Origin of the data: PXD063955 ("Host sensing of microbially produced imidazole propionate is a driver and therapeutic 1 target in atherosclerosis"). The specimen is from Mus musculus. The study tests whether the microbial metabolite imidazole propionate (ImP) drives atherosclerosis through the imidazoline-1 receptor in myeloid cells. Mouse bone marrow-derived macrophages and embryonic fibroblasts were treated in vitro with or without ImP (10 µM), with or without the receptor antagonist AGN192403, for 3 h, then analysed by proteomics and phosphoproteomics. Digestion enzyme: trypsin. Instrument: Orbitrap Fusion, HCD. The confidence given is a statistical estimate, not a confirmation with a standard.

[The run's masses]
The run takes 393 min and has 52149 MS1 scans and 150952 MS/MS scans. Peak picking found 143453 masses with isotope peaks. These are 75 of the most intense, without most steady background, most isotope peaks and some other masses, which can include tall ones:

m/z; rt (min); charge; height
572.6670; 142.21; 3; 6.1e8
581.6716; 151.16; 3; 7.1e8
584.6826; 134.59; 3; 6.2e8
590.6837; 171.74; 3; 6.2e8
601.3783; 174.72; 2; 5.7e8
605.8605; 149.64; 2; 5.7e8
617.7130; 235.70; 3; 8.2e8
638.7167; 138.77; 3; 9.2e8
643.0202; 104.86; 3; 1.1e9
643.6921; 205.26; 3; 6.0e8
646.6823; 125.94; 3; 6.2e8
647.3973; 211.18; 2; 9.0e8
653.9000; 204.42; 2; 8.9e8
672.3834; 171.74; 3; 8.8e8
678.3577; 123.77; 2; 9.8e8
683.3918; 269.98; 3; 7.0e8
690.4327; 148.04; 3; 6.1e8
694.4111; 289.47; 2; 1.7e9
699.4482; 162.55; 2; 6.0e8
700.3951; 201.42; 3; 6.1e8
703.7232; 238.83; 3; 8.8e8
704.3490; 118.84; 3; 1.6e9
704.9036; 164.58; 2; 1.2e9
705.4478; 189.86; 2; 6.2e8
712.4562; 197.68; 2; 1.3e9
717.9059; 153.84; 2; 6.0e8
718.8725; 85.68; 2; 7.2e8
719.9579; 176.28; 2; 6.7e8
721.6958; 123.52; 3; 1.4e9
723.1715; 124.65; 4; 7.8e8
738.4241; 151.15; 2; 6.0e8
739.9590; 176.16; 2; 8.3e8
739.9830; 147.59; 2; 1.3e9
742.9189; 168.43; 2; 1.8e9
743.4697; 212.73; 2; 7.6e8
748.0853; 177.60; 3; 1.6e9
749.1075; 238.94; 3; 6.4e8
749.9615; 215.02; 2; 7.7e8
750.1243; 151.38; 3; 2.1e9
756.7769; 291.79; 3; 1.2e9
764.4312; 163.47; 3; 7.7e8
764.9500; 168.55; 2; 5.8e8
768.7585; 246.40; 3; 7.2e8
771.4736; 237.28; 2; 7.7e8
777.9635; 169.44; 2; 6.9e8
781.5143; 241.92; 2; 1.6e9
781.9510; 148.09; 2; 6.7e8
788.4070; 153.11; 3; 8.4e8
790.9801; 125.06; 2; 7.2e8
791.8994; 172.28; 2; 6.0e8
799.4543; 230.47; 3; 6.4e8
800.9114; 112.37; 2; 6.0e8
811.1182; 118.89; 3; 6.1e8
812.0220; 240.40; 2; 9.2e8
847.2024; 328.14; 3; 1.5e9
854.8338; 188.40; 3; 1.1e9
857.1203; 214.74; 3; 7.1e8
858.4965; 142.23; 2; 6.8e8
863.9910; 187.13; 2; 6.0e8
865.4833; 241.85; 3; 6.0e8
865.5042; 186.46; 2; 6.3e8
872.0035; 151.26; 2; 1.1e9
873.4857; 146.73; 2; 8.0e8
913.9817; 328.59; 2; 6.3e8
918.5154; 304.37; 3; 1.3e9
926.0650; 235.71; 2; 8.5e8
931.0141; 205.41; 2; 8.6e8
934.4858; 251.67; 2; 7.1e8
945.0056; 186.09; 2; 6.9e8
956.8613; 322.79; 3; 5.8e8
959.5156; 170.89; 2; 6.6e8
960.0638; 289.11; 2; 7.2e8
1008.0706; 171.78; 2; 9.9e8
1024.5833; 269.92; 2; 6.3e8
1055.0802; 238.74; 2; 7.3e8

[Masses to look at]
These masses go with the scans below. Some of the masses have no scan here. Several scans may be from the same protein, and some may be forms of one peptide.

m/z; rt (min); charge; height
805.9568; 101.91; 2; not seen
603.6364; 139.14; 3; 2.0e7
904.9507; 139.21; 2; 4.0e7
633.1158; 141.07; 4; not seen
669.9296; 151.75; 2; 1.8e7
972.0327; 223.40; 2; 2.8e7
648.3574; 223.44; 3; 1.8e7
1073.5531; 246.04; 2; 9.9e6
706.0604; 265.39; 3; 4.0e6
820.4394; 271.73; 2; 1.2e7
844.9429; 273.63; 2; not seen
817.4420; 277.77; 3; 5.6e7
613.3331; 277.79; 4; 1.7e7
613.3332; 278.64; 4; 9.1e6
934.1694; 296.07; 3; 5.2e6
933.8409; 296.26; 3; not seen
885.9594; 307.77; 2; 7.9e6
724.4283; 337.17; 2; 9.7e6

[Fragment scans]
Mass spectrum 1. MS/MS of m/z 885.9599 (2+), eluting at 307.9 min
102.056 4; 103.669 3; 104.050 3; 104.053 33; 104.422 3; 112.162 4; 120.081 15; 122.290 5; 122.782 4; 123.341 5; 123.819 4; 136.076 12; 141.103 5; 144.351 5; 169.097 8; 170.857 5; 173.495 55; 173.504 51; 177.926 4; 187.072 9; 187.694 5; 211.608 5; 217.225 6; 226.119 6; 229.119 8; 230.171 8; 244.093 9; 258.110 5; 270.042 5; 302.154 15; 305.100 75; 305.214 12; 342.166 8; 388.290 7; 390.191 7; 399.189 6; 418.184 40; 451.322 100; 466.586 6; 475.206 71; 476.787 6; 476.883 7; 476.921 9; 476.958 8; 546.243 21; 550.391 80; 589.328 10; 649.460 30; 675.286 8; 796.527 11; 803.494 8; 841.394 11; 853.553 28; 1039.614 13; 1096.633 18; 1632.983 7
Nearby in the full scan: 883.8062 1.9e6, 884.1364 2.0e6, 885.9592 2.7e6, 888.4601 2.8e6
Best candidate: (ac)-MMLGAEGGEGFVVK(tmtpro)
Chance of being right: 0.99
Protein: Heterogeneous nuclear ribonucleoprotein H (Hnrnph1, O35737)
Matched peaks:
mz,ion
102.06,imm(E)
104.05,imm(M)
120.08,imm(F)
187.07,int. EG
244.09,int. EGG
258.11,int. GAE
302.15,int. MLG
305.10,b2
305.21,intact tag
390.19,a3
418.18,b3
451.32,y1
475.21,b4
546.24,b5
550.39,y2
649.46,y3
675.29,b6
796.53,y4
853.55,y5
1039.61,y7
1096.63,y8

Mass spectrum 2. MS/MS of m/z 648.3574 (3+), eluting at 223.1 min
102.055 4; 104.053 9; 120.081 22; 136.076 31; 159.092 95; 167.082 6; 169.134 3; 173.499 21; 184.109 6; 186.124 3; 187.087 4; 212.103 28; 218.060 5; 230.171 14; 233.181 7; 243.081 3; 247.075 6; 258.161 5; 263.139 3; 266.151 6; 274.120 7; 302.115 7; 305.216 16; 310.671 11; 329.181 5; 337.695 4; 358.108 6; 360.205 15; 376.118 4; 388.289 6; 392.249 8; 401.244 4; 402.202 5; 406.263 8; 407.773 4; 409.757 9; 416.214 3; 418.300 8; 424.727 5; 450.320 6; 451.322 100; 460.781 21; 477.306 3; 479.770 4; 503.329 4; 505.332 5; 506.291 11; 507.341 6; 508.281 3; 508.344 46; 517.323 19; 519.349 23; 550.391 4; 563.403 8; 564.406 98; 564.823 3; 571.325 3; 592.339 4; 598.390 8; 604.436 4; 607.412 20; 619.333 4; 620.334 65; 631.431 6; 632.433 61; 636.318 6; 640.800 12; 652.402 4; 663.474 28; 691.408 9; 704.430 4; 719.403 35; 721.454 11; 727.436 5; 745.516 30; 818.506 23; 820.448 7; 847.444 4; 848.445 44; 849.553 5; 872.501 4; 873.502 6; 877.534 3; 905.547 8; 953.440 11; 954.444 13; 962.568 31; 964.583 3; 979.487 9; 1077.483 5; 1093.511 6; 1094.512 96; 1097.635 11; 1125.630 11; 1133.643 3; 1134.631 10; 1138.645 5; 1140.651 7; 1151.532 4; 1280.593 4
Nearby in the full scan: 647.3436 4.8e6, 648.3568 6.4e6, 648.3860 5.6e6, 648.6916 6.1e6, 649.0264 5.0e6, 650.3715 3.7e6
Best candidate: (tmtpro)-SNNVEMDWVLK(tmtpro)
Chance of being right: 0.99
Protein: Heterogeneous nuclear ribonucleoprotein H (Hnrnph1, O35737)
Matched peaks:
mz,ion
102.06,imm(E)
104.05,imm(M)
159.09,imm(W)
247.08,int. MD
274.12,int. DW-CO
302.12,int. DW
305.22,intact tag
358.11,int. EMD-H2O
376.12,int. EMD
392.25,b1
451.32,y1
506.29,b2
564.41,y2
592.34,a3
620.33,b3
663.47,y3
691.41,a4
719.40,b4
820.45,a5
848.45,b5
849.55,y4
964.58,y5
979.49,b6
1077.48,b7-NH3
1094.51,b7
1280.59,b8

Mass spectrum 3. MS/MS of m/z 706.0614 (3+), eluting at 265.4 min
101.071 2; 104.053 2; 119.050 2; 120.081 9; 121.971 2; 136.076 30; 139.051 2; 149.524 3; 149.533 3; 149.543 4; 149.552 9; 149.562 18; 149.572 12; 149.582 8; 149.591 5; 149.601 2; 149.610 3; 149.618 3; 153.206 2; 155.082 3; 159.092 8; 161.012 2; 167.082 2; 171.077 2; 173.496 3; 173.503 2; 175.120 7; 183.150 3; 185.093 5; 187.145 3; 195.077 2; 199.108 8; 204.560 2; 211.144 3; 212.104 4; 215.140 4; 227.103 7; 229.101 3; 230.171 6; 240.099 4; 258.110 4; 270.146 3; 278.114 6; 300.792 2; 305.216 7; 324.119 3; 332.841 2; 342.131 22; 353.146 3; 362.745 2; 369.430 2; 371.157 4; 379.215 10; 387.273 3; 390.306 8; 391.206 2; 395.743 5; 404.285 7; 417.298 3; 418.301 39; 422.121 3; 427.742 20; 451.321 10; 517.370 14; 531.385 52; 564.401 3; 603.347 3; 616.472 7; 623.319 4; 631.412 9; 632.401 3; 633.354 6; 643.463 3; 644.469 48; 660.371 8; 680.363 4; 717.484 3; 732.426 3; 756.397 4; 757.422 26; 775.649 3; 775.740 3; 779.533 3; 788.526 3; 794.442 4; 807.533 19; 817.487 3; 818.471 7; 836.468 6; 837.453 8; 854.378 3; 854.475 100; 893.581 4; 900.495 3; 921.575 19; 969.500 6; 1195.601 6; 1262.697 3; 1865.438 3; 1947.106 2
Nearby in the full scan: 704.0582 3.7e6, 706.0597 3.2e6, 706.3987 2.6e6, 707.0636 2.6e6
Best candidate: (tmtpro)-LLIYNPEDPPGSEVLR
Chance of being right: 0.99
Protein: Serum paraoxonase/lactonase 3 (Pon3, Q62087)
Matched peaks:
mz,ion
136.08,imm(Y)
155.08,int. PG
175.12,y1
199.11,int. PE-CO
212.10,int. NP
227.10,int. PE
278.11,int. YN
305.22,intact tag
324.12,int. PED-H2O
342.13,int. PED
371.16,int. PGSE
379.22,y7 2+
387.27,y3
390.31,a1
418.30,b1
427.74,y8 2+
531.39,b2
603.35,y5
616.47,a3
644.47,b3
660.37,y6
757.42,y7
779.53,a4
807.53,b4
836.47,y8-H2O
837.45,y8-NH3
854.48,y8
893.58,a5
921.58,b5
969.50,y9
1195.60,y11
1262.70,b8

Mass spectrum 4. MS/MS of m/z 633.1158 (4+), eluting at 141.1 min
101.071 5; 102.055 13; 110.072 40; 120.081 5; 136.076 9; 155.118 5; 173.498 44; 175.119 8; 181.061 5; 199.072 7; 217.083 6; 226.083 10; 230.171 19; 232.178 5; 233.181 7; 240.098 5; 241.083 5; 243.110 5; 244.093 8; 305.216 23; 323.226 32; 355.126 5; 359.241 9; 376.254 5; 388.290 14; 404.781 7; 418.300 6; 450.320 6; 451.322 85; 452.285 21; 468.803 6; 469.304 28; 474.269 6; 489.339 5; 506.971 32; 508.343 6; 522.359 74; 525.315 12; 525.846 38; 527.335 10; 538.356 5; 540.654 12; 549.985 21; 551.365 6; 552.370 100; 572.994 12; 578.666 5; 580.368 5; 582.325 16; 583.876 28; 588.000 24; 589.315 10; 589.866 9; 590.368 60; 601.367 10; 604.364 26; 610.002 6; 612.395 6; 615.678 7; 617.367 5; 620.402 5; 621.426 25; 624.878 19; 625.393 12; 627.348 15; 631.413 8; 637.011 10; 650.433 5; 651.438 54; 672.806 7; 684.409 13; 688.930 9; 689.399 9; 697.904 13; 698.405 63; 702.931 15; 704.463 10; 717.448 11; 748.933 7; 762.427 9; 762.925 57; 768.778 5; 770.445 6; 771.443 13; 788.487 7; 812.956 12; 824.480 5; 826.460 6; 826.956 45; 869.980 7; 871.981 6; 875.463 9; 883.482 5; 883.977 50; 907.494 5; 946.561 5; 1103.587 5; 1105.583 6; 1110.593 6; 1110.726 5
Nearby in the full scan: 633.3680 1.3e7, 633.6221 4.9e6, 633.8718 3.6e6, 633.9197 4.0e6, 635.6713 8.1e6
Best candidate: unknown

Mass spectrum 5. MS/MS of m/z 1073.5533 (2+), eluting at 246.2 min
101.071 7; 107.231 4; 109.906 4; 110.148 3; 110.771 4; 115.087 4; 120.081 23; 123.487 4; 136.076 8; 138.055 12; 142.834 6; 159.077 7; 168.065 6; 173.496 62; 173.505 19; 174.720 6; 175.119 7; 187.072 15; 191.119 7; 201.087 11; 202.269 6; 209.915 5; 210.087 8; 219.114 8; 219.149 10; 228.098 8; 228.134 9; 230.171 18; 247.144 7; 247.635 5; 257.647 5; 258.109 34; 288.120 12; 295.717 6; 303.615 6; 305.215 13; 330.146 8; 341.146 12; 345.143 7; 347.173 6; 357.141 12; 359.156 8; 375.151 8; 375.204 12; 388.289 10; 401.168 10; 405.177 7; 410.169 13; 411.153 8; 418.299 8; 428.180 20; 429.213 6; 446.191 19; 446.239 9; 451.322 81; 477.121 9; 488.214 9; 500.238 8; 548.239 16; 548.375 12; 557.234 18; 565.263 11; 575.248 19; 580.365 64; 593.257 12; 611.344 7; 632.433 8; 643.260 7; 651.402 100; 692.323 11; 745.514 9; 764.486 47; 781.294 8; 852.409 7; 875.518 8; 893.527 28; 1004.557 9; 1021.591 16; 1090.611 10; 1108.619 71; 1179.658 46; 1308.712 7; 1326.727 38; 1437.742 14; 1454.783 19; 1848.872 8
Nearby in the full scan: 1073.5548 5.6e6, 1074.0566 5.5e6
Best candidate: STGEAFVQFASQEIAEK(tmtpro)
Chance of being right: 0.99
Protein: Heterogeneous nuclear ribonucleoprotein H (Hnrnph1, O35737) (or a close relative)
Matched peaks:
mz,ion
101.07,imm(Q)
120.08,imm(F)
159.08,int. TG
187.07,int. GE
191.12,int. AF-CO
201.09,int. EA
219.11,int. AF
219.15,int. FV-CO
228.10,b3-H2O
228.13,int. VQ
247.14,int. FV
258.11,int. QE
288.12,int. TGE
305.22,intact tag
345.14,int. SQE
347.17,int. QFA
357.14,b4-H2O
359.16,int. TGEA
375.15,b4
375.20,int. FVQ
405.18,int. GEAF
428.18,b5-H2O
446.19,b5
446.24,int. AFVQ
451.32,y1
565.26,a6
575.25,b6-H2O
580.37,y2
593.26,b6
651.40,y3
692.32,b7
764.49,y4
875.52,y5-H2O
893.53,y5
1004.56,y6-NH3
1021.59,y6
1090.61,y7-H2O
1108.62,y7
1179.66,y8
1308.71,y9-H2O
1326.73,y9
1454.78,y10

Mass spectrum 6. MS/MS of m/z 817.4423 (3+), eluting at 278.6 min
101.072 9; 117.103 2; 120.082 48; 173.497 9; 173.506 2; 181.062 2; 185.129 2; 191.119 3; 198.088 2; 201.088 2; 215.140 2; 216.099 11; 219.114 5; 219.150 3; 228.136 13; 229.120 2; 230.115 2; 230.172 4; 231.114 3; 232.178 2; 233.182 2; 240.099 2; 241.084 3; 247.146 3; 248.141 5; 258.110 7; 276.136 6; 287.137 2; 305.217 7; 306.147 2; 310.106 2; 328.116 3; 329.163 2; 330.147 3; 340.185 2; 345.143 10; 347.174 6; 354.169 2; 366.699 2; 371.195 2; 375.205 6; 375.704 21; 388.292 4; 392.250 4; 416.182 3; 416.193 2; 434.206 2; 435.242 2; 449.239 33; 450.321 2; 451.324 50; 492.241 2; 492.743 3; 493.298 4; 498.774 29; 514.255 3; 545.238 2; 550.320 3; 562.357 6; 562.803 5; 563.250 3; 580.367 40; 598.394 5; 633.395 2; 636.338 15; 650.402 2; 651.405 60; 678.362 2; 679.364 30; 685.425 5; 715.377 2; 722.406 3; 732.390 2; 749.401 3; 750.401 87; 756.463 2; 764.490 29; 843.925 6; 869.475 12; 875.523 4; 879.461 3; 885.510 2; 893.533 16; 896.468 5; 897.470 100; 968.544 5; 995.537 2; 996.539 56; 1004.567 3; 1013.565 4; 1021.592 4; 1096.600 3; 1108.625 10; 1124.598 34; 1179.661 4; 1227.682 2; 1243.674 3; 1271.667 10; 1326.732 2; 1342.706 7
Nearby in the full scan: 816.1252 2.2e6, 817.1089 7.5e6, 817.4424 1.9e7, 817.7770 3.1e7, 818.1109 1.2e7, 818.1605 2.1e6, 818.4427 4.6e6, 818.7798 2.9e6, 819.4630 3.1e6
Relative to scan 5, the neutral mass is about 304.21 Da heavier. The peaks in common include scan 5's y2, y3, y4, y5, y6, y7, y8 and y9. Moved by the same mass: scan 5's b4 to 679.36, b5 to 750.40, b6 to 897.47, b7 to 996.54.
Best candidate: (tmtpro)-STGEAFVQFASQEIAEK(tmtpro)
Chance of being right: 0.99
Protein: Heterogeneous nuclear ribonucleoprotein H (Hnrnph1, O35737) (or a close relative)
Matched peaks:
mz,ion
101.07,imm(Q)
120.08,imm(F)
185.13,int. IA
191.12,int. AF-CO
198.09,int. SQ-H2O
201.09,int. EA
216.10,int. SQ
219.11,int. AF
219.15,int. FV-CO
228.14,int. VQ
230.12,int. QE-CO
240.10,int. QE-H2O
247.15,int. FV
248.14,int. QF-CO
258.11,int. QE
276.14,int. QF
287.14,int. ASQ
305.22,intact tag
306.15,int. FAS
345.14,int. SQE
347.17,int. QFA
371.20,int. QEI
375.21,int. FVQ
392.25,b1
416.18,int. ASQE
434.21,int. QFAS
451.32,y1
493.30,b2
550.32,b3
562.36,y2-H2O
580.37,y2
633.40,y3-H2O
651.41,y3
679.36,b4
722.41,a5
732.39,b5-H2O
750.40,b5
764.49,y4
869.48,a6
875.52,y5-H2O
879.46,b6-H2O
893.53,y5
897.47,b6
968.54,a7
996.54,b7
1004.57,y6-NH3
1021.59,y6
1096.60,a8
1108.63,y7
1124.60,b8
1179.66,y8
1243.67,a9
1271.67,b9
1326.73,y9
1342.71,b10

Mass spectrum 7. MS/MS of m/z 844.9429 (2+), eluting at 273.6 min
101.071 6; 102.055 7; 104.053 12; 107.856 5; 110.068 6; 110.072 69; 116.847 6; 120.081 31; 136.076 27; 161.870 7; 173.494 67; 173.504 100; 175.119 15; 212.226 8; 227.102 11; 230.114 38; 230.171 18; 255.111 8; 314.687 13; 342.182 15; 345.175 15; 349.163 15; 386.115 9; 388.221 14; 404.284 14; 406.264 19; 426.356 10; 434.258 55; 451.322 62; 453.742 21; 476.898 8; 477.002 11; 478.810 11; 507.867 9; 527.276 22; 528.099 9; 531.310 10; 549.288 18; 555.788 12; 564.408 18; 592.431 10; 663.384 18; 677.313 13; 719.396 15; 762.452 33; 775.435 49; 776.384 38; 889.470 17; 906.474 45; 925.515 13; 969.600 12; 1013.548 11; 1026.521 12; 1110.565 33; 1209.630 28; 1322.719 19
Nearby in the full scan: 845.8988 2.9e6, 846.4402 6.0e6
Best candidate: (tmtpro)-EPPFMFGVLHPN
Chance of being right: 0.99
Protein: Adipocyte plasma membrane-associated protein (Apmap, Q9D7N9)
Matched peaks:
mz,ion
102.06,imm(E)
104.05,imm(M)
110.07,imm(H)
120.08,imm(F)
230.11,y2
342.18,int. PPF
349.16,y3-H2O
406.26,a1
434.26,b1
531.31,b2
677.31,int. PPFMFG
775.44,b4
906.47,b5
1110.57,b7
1209.63,b8
1322.72,b9

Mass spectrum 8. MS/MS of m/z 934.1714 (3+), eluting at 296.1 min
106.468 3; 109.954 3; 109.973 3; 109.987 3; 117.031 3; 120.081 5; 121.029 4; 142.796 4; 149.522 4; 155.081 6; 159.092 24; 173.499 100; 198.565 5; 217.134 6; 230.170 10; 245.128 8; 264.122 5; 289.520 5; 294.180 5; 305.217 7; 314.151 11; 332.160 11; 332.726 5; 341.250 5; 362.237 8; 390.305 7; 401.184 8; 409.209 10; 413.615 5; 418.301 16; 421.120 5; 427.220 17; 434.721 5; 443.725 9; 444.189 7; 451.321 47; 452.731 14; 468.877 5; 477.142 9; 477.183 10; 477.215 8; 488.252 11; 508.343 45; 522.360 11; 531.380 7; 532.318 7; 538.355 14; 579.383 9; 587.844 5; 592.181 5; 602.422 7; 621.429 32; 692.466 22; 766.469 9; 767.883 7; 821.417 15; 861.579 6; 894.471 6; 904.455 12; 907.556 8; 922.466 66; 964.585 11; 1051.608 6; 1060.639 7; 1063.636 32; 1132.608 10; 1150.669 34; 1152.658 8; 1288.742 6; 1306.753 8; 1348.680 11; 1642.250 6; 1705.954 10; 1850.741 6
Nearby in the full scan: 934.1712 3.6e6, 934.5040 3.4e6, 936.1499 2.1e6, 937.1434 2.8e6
Best candidate: (tmtpro)-GPC(cam)TTTPLTDWITSGSQALGK(tmtpro) via the M+1 peak
Chance of being right: 0.99
Protein: Adrenocortical dysplasia protein (Acd, Q5EE38)
Matched peaks:
mz,ion
159.09,imm(W)
305.22,intact tag
362.24,b1
427.22,int. PLTD
451.32,y1
488.25,int. WITS
508.34,y2
621.43,y3
692.47,y4
821.42,b5
894.47,a6
904.46,b6-H2O
907.56,y6
922.47,b6
964.59,y7
1051.61,y8
1132.61,b8
1152.66,y9
1348.68,b10

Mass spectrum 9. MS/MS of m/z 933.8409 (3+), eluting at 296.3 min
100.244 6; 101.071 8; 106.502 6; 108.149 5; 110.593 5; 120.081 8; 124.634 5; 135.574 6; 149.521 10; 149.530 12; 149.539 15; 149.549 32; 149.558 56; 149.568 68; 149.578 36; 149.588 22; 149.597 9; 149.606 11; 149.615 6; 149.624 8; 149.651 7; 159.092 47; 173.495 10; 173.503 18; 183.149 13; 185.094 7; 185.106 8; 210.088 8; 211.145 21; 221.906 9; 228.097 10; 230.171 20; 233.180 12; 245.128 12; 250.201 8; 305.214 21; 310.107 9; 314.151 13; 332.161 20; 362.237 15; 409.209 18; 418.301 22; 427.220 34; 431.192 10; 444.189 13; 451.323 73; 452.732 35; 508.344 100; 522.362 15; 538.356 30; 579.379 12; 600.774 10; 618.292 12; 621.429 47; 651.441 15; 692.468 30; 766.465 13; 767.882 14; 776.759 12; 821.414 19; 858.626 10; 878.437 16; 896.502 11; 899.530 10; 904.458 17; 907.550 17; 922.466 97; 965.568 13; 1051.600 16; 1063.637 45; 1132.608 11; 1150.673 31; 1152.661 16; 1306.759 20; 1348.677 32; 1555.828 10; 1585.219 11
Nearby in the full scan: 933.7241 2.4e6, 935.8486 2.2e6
Best candidate: (tmtpro)-GPC(cam)TTTPLTDWITSGSQALGK(tmtpro)
Chance of being right: 0.90
Protein: Adrenocortical dysplasia protein (Acd, Q5EE38)
Matched peaks:
mz,ion
101.07,imm(Q)
159.09,imm(W)
305.21,intact tag
362.24,b1
427.22,int. PLTD
451.32,y1
508.34,y2
621.43,y3
692.47,y4
821.41,b5
904.46,b6-H2O
907.55,y6
922.47,b6
1051.60,y8
1132.61,b8
1152.66,y9
1348.68,b10

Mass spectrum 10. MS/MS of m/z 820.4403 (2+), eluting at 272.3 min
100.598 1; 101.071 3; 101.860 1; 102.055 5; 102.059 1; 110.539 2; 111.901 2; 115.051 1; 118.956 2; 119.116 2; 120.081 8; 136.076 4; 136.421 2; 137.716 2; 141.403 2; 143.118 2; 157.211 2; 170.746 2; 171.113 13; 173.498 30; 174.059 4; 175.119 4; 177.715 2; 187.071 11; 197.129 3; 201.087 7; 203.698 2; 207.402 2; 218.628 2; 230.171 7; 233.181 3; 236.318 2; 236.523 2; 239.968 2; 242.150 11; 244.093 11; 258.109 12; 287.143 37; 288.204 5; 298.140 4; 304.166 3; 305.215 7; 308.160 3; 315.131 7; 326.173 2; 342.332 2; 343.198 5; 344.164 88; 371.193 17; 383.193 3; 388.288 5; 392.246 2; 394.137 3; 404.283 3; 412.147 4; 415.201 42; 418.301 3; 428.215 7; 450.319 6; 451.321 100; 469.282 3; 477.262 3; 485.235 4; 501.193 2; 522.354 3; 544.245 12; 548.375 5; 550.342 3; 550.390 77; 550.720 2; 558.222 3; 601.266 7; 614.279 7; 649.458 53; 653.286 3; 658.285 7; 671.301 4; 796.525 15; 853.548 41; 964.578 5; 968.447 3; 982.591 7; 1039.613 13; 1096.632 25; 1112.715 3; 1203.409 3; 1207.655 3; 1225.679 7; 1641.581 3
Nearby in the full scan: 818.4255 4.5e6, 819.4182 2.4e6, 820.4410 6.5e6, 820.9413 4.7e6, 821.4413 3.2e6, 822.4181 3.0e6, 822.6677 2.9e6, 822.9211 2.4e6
Compared with scan 1, the neutral mass is about 131.04 Da lighter. Shared peaks include that scan's y1, y2, y3, y4, y5, y7 and y8. Shifted by that mass: that scan's b2 to 174.06 (b1 here), b3 to 287.14 (b2 here), b4 to 344.16 (b3 here), b5 to 415.20 (b4 here), b6 to 544.25 (b5 here).
Best candidate: (ac)-MLGAEGGEGFVVK(tmtpro)
Chance of being right: 0.99
Protein: Heterogeneous nuclear ribonucleoprotein H (Hnrnph1, O35737)
Matched peaks:
mz,ion
102.06,imm(E)
115.05,int. GG
120.08,imm(F)
143.12,int. LG-CO
171.11,int. LG
174.06,b1
187.07,int. EG
201.09,int. AE
242.15,int. LGA
244.09,int. EGG
258.11,int. GAE
287.14,b2
304.17,int. GFV
305.22,intact tag
315.13,int. GAEG
344.16,b3
371.19,int. LGAE
415.20,b4
451.32,y1
544.25,b5
550.39,y2
601.27,b6
649.46,y3
658.29,b7
796.53,y4
853.55,y5
964.58,y6-H2O
982.59,y6
1039.61,y7
1096.63,y8
1225.68,y9

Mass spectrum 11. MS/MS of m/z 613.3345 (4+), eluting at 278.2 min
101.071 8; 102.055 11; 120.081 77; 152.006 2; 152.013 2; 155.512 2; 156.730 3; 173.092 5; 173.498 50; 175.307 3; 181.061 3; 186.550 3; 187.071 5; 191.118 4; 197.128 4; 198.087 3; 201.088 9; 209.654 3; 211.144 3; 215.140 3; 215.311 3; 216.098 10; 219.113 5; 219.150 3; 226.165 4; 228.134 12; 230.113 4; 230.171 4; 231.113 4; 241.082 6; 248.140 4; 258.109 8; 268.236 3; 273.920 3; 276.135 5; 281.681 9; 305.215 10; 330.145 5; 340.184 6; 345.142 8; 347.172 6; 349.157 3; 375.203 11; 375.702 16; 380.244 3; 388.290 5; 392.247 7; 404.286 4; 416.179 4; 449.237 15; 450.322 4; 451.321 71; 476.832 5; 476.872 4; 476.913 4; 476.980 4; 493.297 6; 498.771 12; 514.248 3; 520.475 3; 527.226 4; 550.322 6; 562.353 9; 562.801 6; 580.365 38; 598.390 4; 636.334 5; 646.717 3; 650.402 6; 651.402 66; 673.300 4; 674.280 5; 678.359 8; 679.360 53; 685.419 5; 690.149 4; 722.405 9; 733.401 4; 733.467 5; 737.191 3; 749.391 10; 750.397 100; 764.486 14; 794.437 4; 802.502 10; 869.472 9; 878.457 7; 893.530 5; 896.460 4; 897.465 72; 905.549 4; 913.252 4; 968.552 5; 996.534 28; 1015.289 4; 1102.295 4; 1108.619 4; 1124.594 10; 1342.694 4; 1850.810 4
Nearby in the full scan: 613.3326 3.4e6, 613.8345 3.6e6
Same neutral mass as scan 6, in a different charge state and at about the same time. Shared peaks include that scan's b8, b10, y1, y2, y3, y4, y5 and y7.
Best candidate: (tmtpro)-STGEAFVQFASQEIAEK(tmtpro)
Chance of being right: 0.99
Protein: Heterogeneous nuclear ribonucleoprotein H (Hnrnph1, O35737) (or a close relative)
Matched peaks:
mz,ion
101.07,imm(Q)
102.06,imm(E)
120.08,imm(F)
173.09,int. EA-CO
187.07,int. GE
191.12,int. AF-CO
198.09,int. SQ-H2O
201.09,int. EA
216.10,int. SQ
219.11,int. AF
226.17,y1 2+
228.13,int. VQ
230.11,int. QE-CO
248.14,int. QF-CO
258.11,int. QE
276.14,int. QF
281.68,y2-H2O 2+
305.22,intact tag
345.14,int. SQE
347.17,int. QFA
375.20,int. FVQ
392.25,b1
416.18,int. ASQE
451.32,y1
493.30,b2
550.32,b3
562.35,y2-H2O
580.37,y2
651.40,y3
679.36,b4
722.41,a5
750.40,b5
764.49,y4
869.47,a6
893.53,y5
897.47,b6
996.53,b7
1108.62,y7
1124.59,b8
1342.69,b10

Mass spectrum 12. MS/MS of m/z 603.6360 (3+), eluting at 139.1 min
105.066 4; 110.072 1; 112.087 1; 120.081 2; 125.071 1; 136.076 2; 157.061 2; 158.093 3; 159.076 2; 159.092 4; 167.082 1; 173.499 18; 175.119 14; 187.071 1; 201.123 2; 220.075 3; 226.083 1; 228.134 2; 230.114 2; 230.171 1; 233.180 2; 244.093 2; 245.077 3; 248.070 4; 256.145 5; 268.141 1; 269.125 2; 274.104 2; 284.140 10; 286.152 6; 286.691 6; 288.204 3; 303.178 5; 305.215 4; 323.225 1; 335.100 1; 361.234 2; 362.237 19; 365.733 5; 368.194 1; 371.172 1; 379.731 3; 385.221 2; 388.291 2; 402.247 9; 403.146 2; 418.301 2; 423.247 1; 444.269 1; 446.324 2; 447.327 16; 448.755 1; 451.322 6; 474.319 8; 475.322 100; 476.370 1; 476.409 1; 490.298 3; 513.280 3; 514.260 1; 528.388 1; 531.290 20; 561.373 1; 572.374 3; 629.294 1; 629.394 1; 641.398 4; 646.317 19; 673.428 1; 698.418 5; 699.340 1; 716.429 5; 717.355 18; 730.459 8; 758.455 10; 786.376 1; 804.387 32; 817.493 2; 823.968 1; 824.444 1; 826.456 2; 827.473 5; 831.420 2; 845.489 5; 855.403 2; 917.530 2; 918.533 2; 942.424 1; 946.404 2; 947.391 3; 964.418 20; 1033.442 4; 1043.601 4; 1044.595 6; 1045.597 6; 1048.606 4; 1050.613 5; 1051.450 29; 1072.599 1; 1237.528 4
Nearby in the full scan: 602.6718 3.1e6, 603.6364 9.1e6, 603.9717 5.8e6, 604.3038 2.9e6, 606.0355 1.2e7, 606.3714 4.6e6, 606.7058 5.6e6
Best candidate: (tmtpro)-GLPWSC(cam)SADEVQR
Chance of being right: 0.99
Protein: Heterogeneous nuclear ribonucleoprotein H (Hnrnph1, O35737)
Matched peaks:
mz,ion
112.09,imm(R-NH3)
158.09,y1-NH3
159.08,int. SA
159.09,imm(W)
175.12,y1
187.07,int. AD
220.08,int. SC(cam)-CO
228.13,int. VQ
245.08,int. DE
248.07,int. SC(cam)
256.15,int. PW-CO
274.10,int. SAD
284.14,int. PW
286.15,y2-NH3
303.18,y2
305.22,intact tag
335.10,int. SC(cam)S
362.24,b1
371.17,int. PWS
385.22,y3-NH3
402.25,y3
403.15,int. SADE
447.33,a2
475.32,b2
513.28,y4-H2O
514.26,y4-NH3
531.29,y4
572.37,b3
629.29,y5-NH3
646.32,y5
699.34,y6-H2O
717.36,y6
730.46,a4
758.46,b4
786.38,y7-H2O
804.39,y7
817.49,a5
827.47,b5-H2O
845.49,b5
946.40,y8-H2O
947.39,y8-NH3
964.42,y8
1033.44,y9-H2O
1051.45,y9
1237.53,y10

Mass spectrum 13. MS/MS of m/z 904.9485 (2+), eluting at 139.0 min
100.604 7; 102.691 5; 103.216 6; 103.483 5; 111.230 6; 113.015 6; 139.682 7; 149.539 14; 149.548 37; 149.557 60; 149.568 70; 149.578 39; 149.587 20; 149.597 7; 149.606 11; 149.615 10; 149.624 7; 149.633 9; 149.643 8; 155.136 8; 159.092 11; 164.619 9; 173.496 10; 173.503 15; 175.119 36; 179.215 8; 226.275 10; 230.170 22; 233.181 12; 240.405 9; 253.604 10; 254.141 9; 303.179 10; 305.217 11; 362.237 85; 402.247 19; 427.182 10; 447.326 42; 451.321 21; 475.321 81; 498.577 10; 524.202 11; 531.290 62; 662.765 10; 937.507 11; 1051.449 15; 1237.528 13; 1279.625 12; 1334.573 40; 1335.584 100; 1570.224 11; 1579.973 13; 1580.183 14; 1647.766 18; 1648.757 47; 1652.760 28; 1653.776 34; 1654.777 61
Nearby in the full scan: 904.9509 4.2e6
The same neutral mass as scan 12, at another charge and at about the same time. Recurring here: scan 12's b1, b2, y1, y2, y3, y4, y9 and y10.
Best candidate: (tmtpro)-GLPWSC(cam)SADEVQR
Chance of being right: 0.99
Protein: Heterogeneous nuclear ribonucleoprotein H (Hnrnph1, O35737)
Matched peaks:
mz,ion
159.09,imm(W)
175.12,y1
303.18,y2
305.22,intact tag
362.24,b1
402.25,y3
447.33,a2
475.32,b2
531.29,y4
1051.45,y9
1237.53,y10
1334.57,y11

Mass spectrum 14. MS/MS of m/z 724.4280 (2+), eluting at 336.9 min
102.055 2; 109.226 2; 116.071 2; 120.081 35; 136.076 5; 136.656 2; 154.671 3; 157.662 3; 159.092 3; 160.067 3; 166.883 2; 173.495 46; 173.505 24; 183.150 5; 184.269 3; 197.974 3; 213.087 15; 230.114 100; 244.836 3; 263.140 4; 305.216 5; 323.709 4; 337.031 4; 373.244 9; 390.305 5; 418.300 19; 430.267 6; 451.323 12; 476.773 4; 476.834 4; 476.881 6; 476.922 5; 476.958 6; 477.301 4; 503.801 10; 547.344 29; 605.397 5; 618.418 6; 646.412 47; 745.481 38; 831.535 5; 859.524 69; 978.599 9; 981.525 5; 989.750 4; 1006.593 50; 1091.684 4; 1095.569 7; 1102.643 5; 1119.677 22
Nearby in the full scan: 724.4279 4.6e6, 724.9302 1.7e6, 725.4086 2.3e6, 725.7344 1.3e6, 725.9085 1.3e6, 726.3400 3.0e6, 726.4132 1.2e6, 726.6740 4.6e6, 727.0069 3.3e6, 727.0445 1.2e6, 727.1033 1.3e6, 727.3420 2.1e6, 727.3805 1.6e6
Best candidate: (tmtpro)-IEVVNFLVPN
Chance of being right: 0.99
Protein: Erlin-2 (Erlin2, Q8BFZ9)
Matched peaks:
mz,ion
102.06,imm(E)
120.08,imm(F)
213.09,y2-NH3
230.11,y2
305.22,intact tag
390.31,a1
418.30,b1
547.34,b2
618.42,a3
646.41,b3
745.48,b4
831.54,a5
859.52,b5
978.60,a6
1006.59,b6
1091.68,a7
1102.64,b7-NH3
1119.68,b7

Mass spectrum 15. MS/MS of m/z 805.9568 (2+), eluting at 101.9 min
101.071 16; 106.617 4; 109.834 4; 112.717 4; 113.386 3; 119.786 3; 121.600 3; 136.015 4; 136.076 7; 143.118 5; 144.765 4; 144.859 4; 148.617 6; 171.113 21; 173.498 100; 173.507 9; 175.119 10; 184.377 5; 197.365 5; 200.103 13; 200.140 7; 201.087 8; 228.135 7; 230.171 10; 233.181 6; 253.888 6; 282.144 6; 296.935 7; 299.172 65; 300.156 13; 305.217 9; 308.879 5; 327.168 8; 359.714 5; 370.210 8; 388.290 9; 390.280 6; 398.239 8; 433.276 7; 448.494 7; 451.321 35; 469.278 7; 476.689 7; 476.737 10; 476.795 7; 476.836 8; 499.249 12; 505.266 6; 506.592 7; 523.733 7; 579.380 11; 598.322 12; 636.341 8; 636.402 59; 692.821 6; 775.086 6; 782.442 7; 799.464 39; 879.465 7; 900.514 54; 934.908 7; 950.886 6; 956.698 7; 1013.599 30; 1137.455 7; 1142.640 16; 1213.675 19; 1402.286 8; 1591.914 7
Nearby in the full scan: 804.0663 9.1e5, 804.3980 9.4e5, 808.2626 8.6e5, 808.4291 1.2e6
Best candidate: VAQVAEITYGQK(tmtpro)
Chance of being right: 0.99
Protein: Erlin-2 (Erlin2, Q8BFZ9)
Matched peaks:
mz,ion
101.07,imm(Q)
136.08,imm(Y)
143.12,a2
171.11,b2
200.10,int. AQ
200.14,int. QV-CO
201.09,int. AE
228.14,int. QV
282.14,b3-NH3
299.17,b3
300.16,int. VAE
305.22,intact tag
370.21,int. AQVA
398.24,b4
451.32,y1
469.28,b5
579.38,y2
598.32,b6
636.40,y3
782.44,y4-NH3
799.46,y4
900.51,y5
1013.60,y6
1142.64,y7
1213.68,y8

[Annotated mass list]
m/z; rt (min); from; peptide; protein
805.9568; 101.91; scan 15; VAQVAEITYGQK(tmtpro); Erlin2
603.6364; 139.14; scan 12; (tmtpro)-GLPWSC(cam)SADEVQR; Hnrnph1
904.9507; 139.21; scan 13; (tmtpro)-GLPWSC(cam)SADEVQR; Hnrnph1
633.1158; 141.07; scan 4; unassigned; -
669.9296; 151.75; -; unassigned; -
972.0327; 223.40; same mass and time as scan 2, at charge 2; (tmtpro)-SNNVEMDWVLK(tmtpro); Hnrnph1
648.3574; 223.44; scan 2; (tmtpro)-SNNVEMDWVLK(tmtpro); Hnrnph1
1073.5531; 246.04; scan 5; STGEAFVQFASQEIAEK(tmtpro); Hnrnph1 (or a close relative)
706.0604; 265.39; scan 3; (tmtpro)-LLIYNPEDPPGSEVLR; Pon3
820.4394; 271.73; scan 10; (ac)-MLGAEGGEGFVVK(tmtpro); Hnrnph1
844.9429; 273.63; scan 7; (tmtpro)-EPPFMFGVLHPN; Apmap
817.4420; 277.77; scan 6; (tmtpro)-STGEAFVQFASQEIAEK(tmtpro); Hnrnph1 (or a close relative)
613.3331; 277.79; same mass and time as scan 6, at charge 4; (tmtpro)-STGEAFVQFASQEIAEK(tmtpro); Hnrnph1 (or a close relative)
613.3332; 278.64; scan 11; (tmtpro)-STGEAFVQFASQEIAEK(tmtpro); Hnrnph1 (or a close relative)
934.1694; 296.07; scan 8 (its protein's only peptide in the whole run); (tmtpro)-GPC(cam)TTTPLTDWITSGSQALGK(tmtpro) via the M+1 peak; Acd (rests on one peptide)
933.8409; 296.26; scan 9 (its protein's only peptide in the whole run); (tmtpro)-GPC(cam)TTTPLTDWITSGSQALGK(tmtpro); Acd (rests on one peptide)
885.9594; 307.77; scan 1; (ac)-MMLGAEGGEGFVVK(tmtpro); Hnrnph1
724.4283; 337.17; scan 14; (tmtpro)-IEVVNFLVPN; Erlin2

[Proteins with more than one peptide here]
- Scans 1, 2, 5, 6, 10, 11, 12 and 13: 5 peptides of Heterogeneous nuclear ribonucleoprotein H (Hnrnph1, O35737). These scans cover residues 1-14, 17-29, 88-98 and 151-167 of its 449 residues. 1 of the peptides could also come from a close relative.
- Scans 14 and 15: 2 peptides of Erlin-2 (Erlin2, Q8BFZ9). These scans cover residues 89-98 and 221-232 of its 340 residues.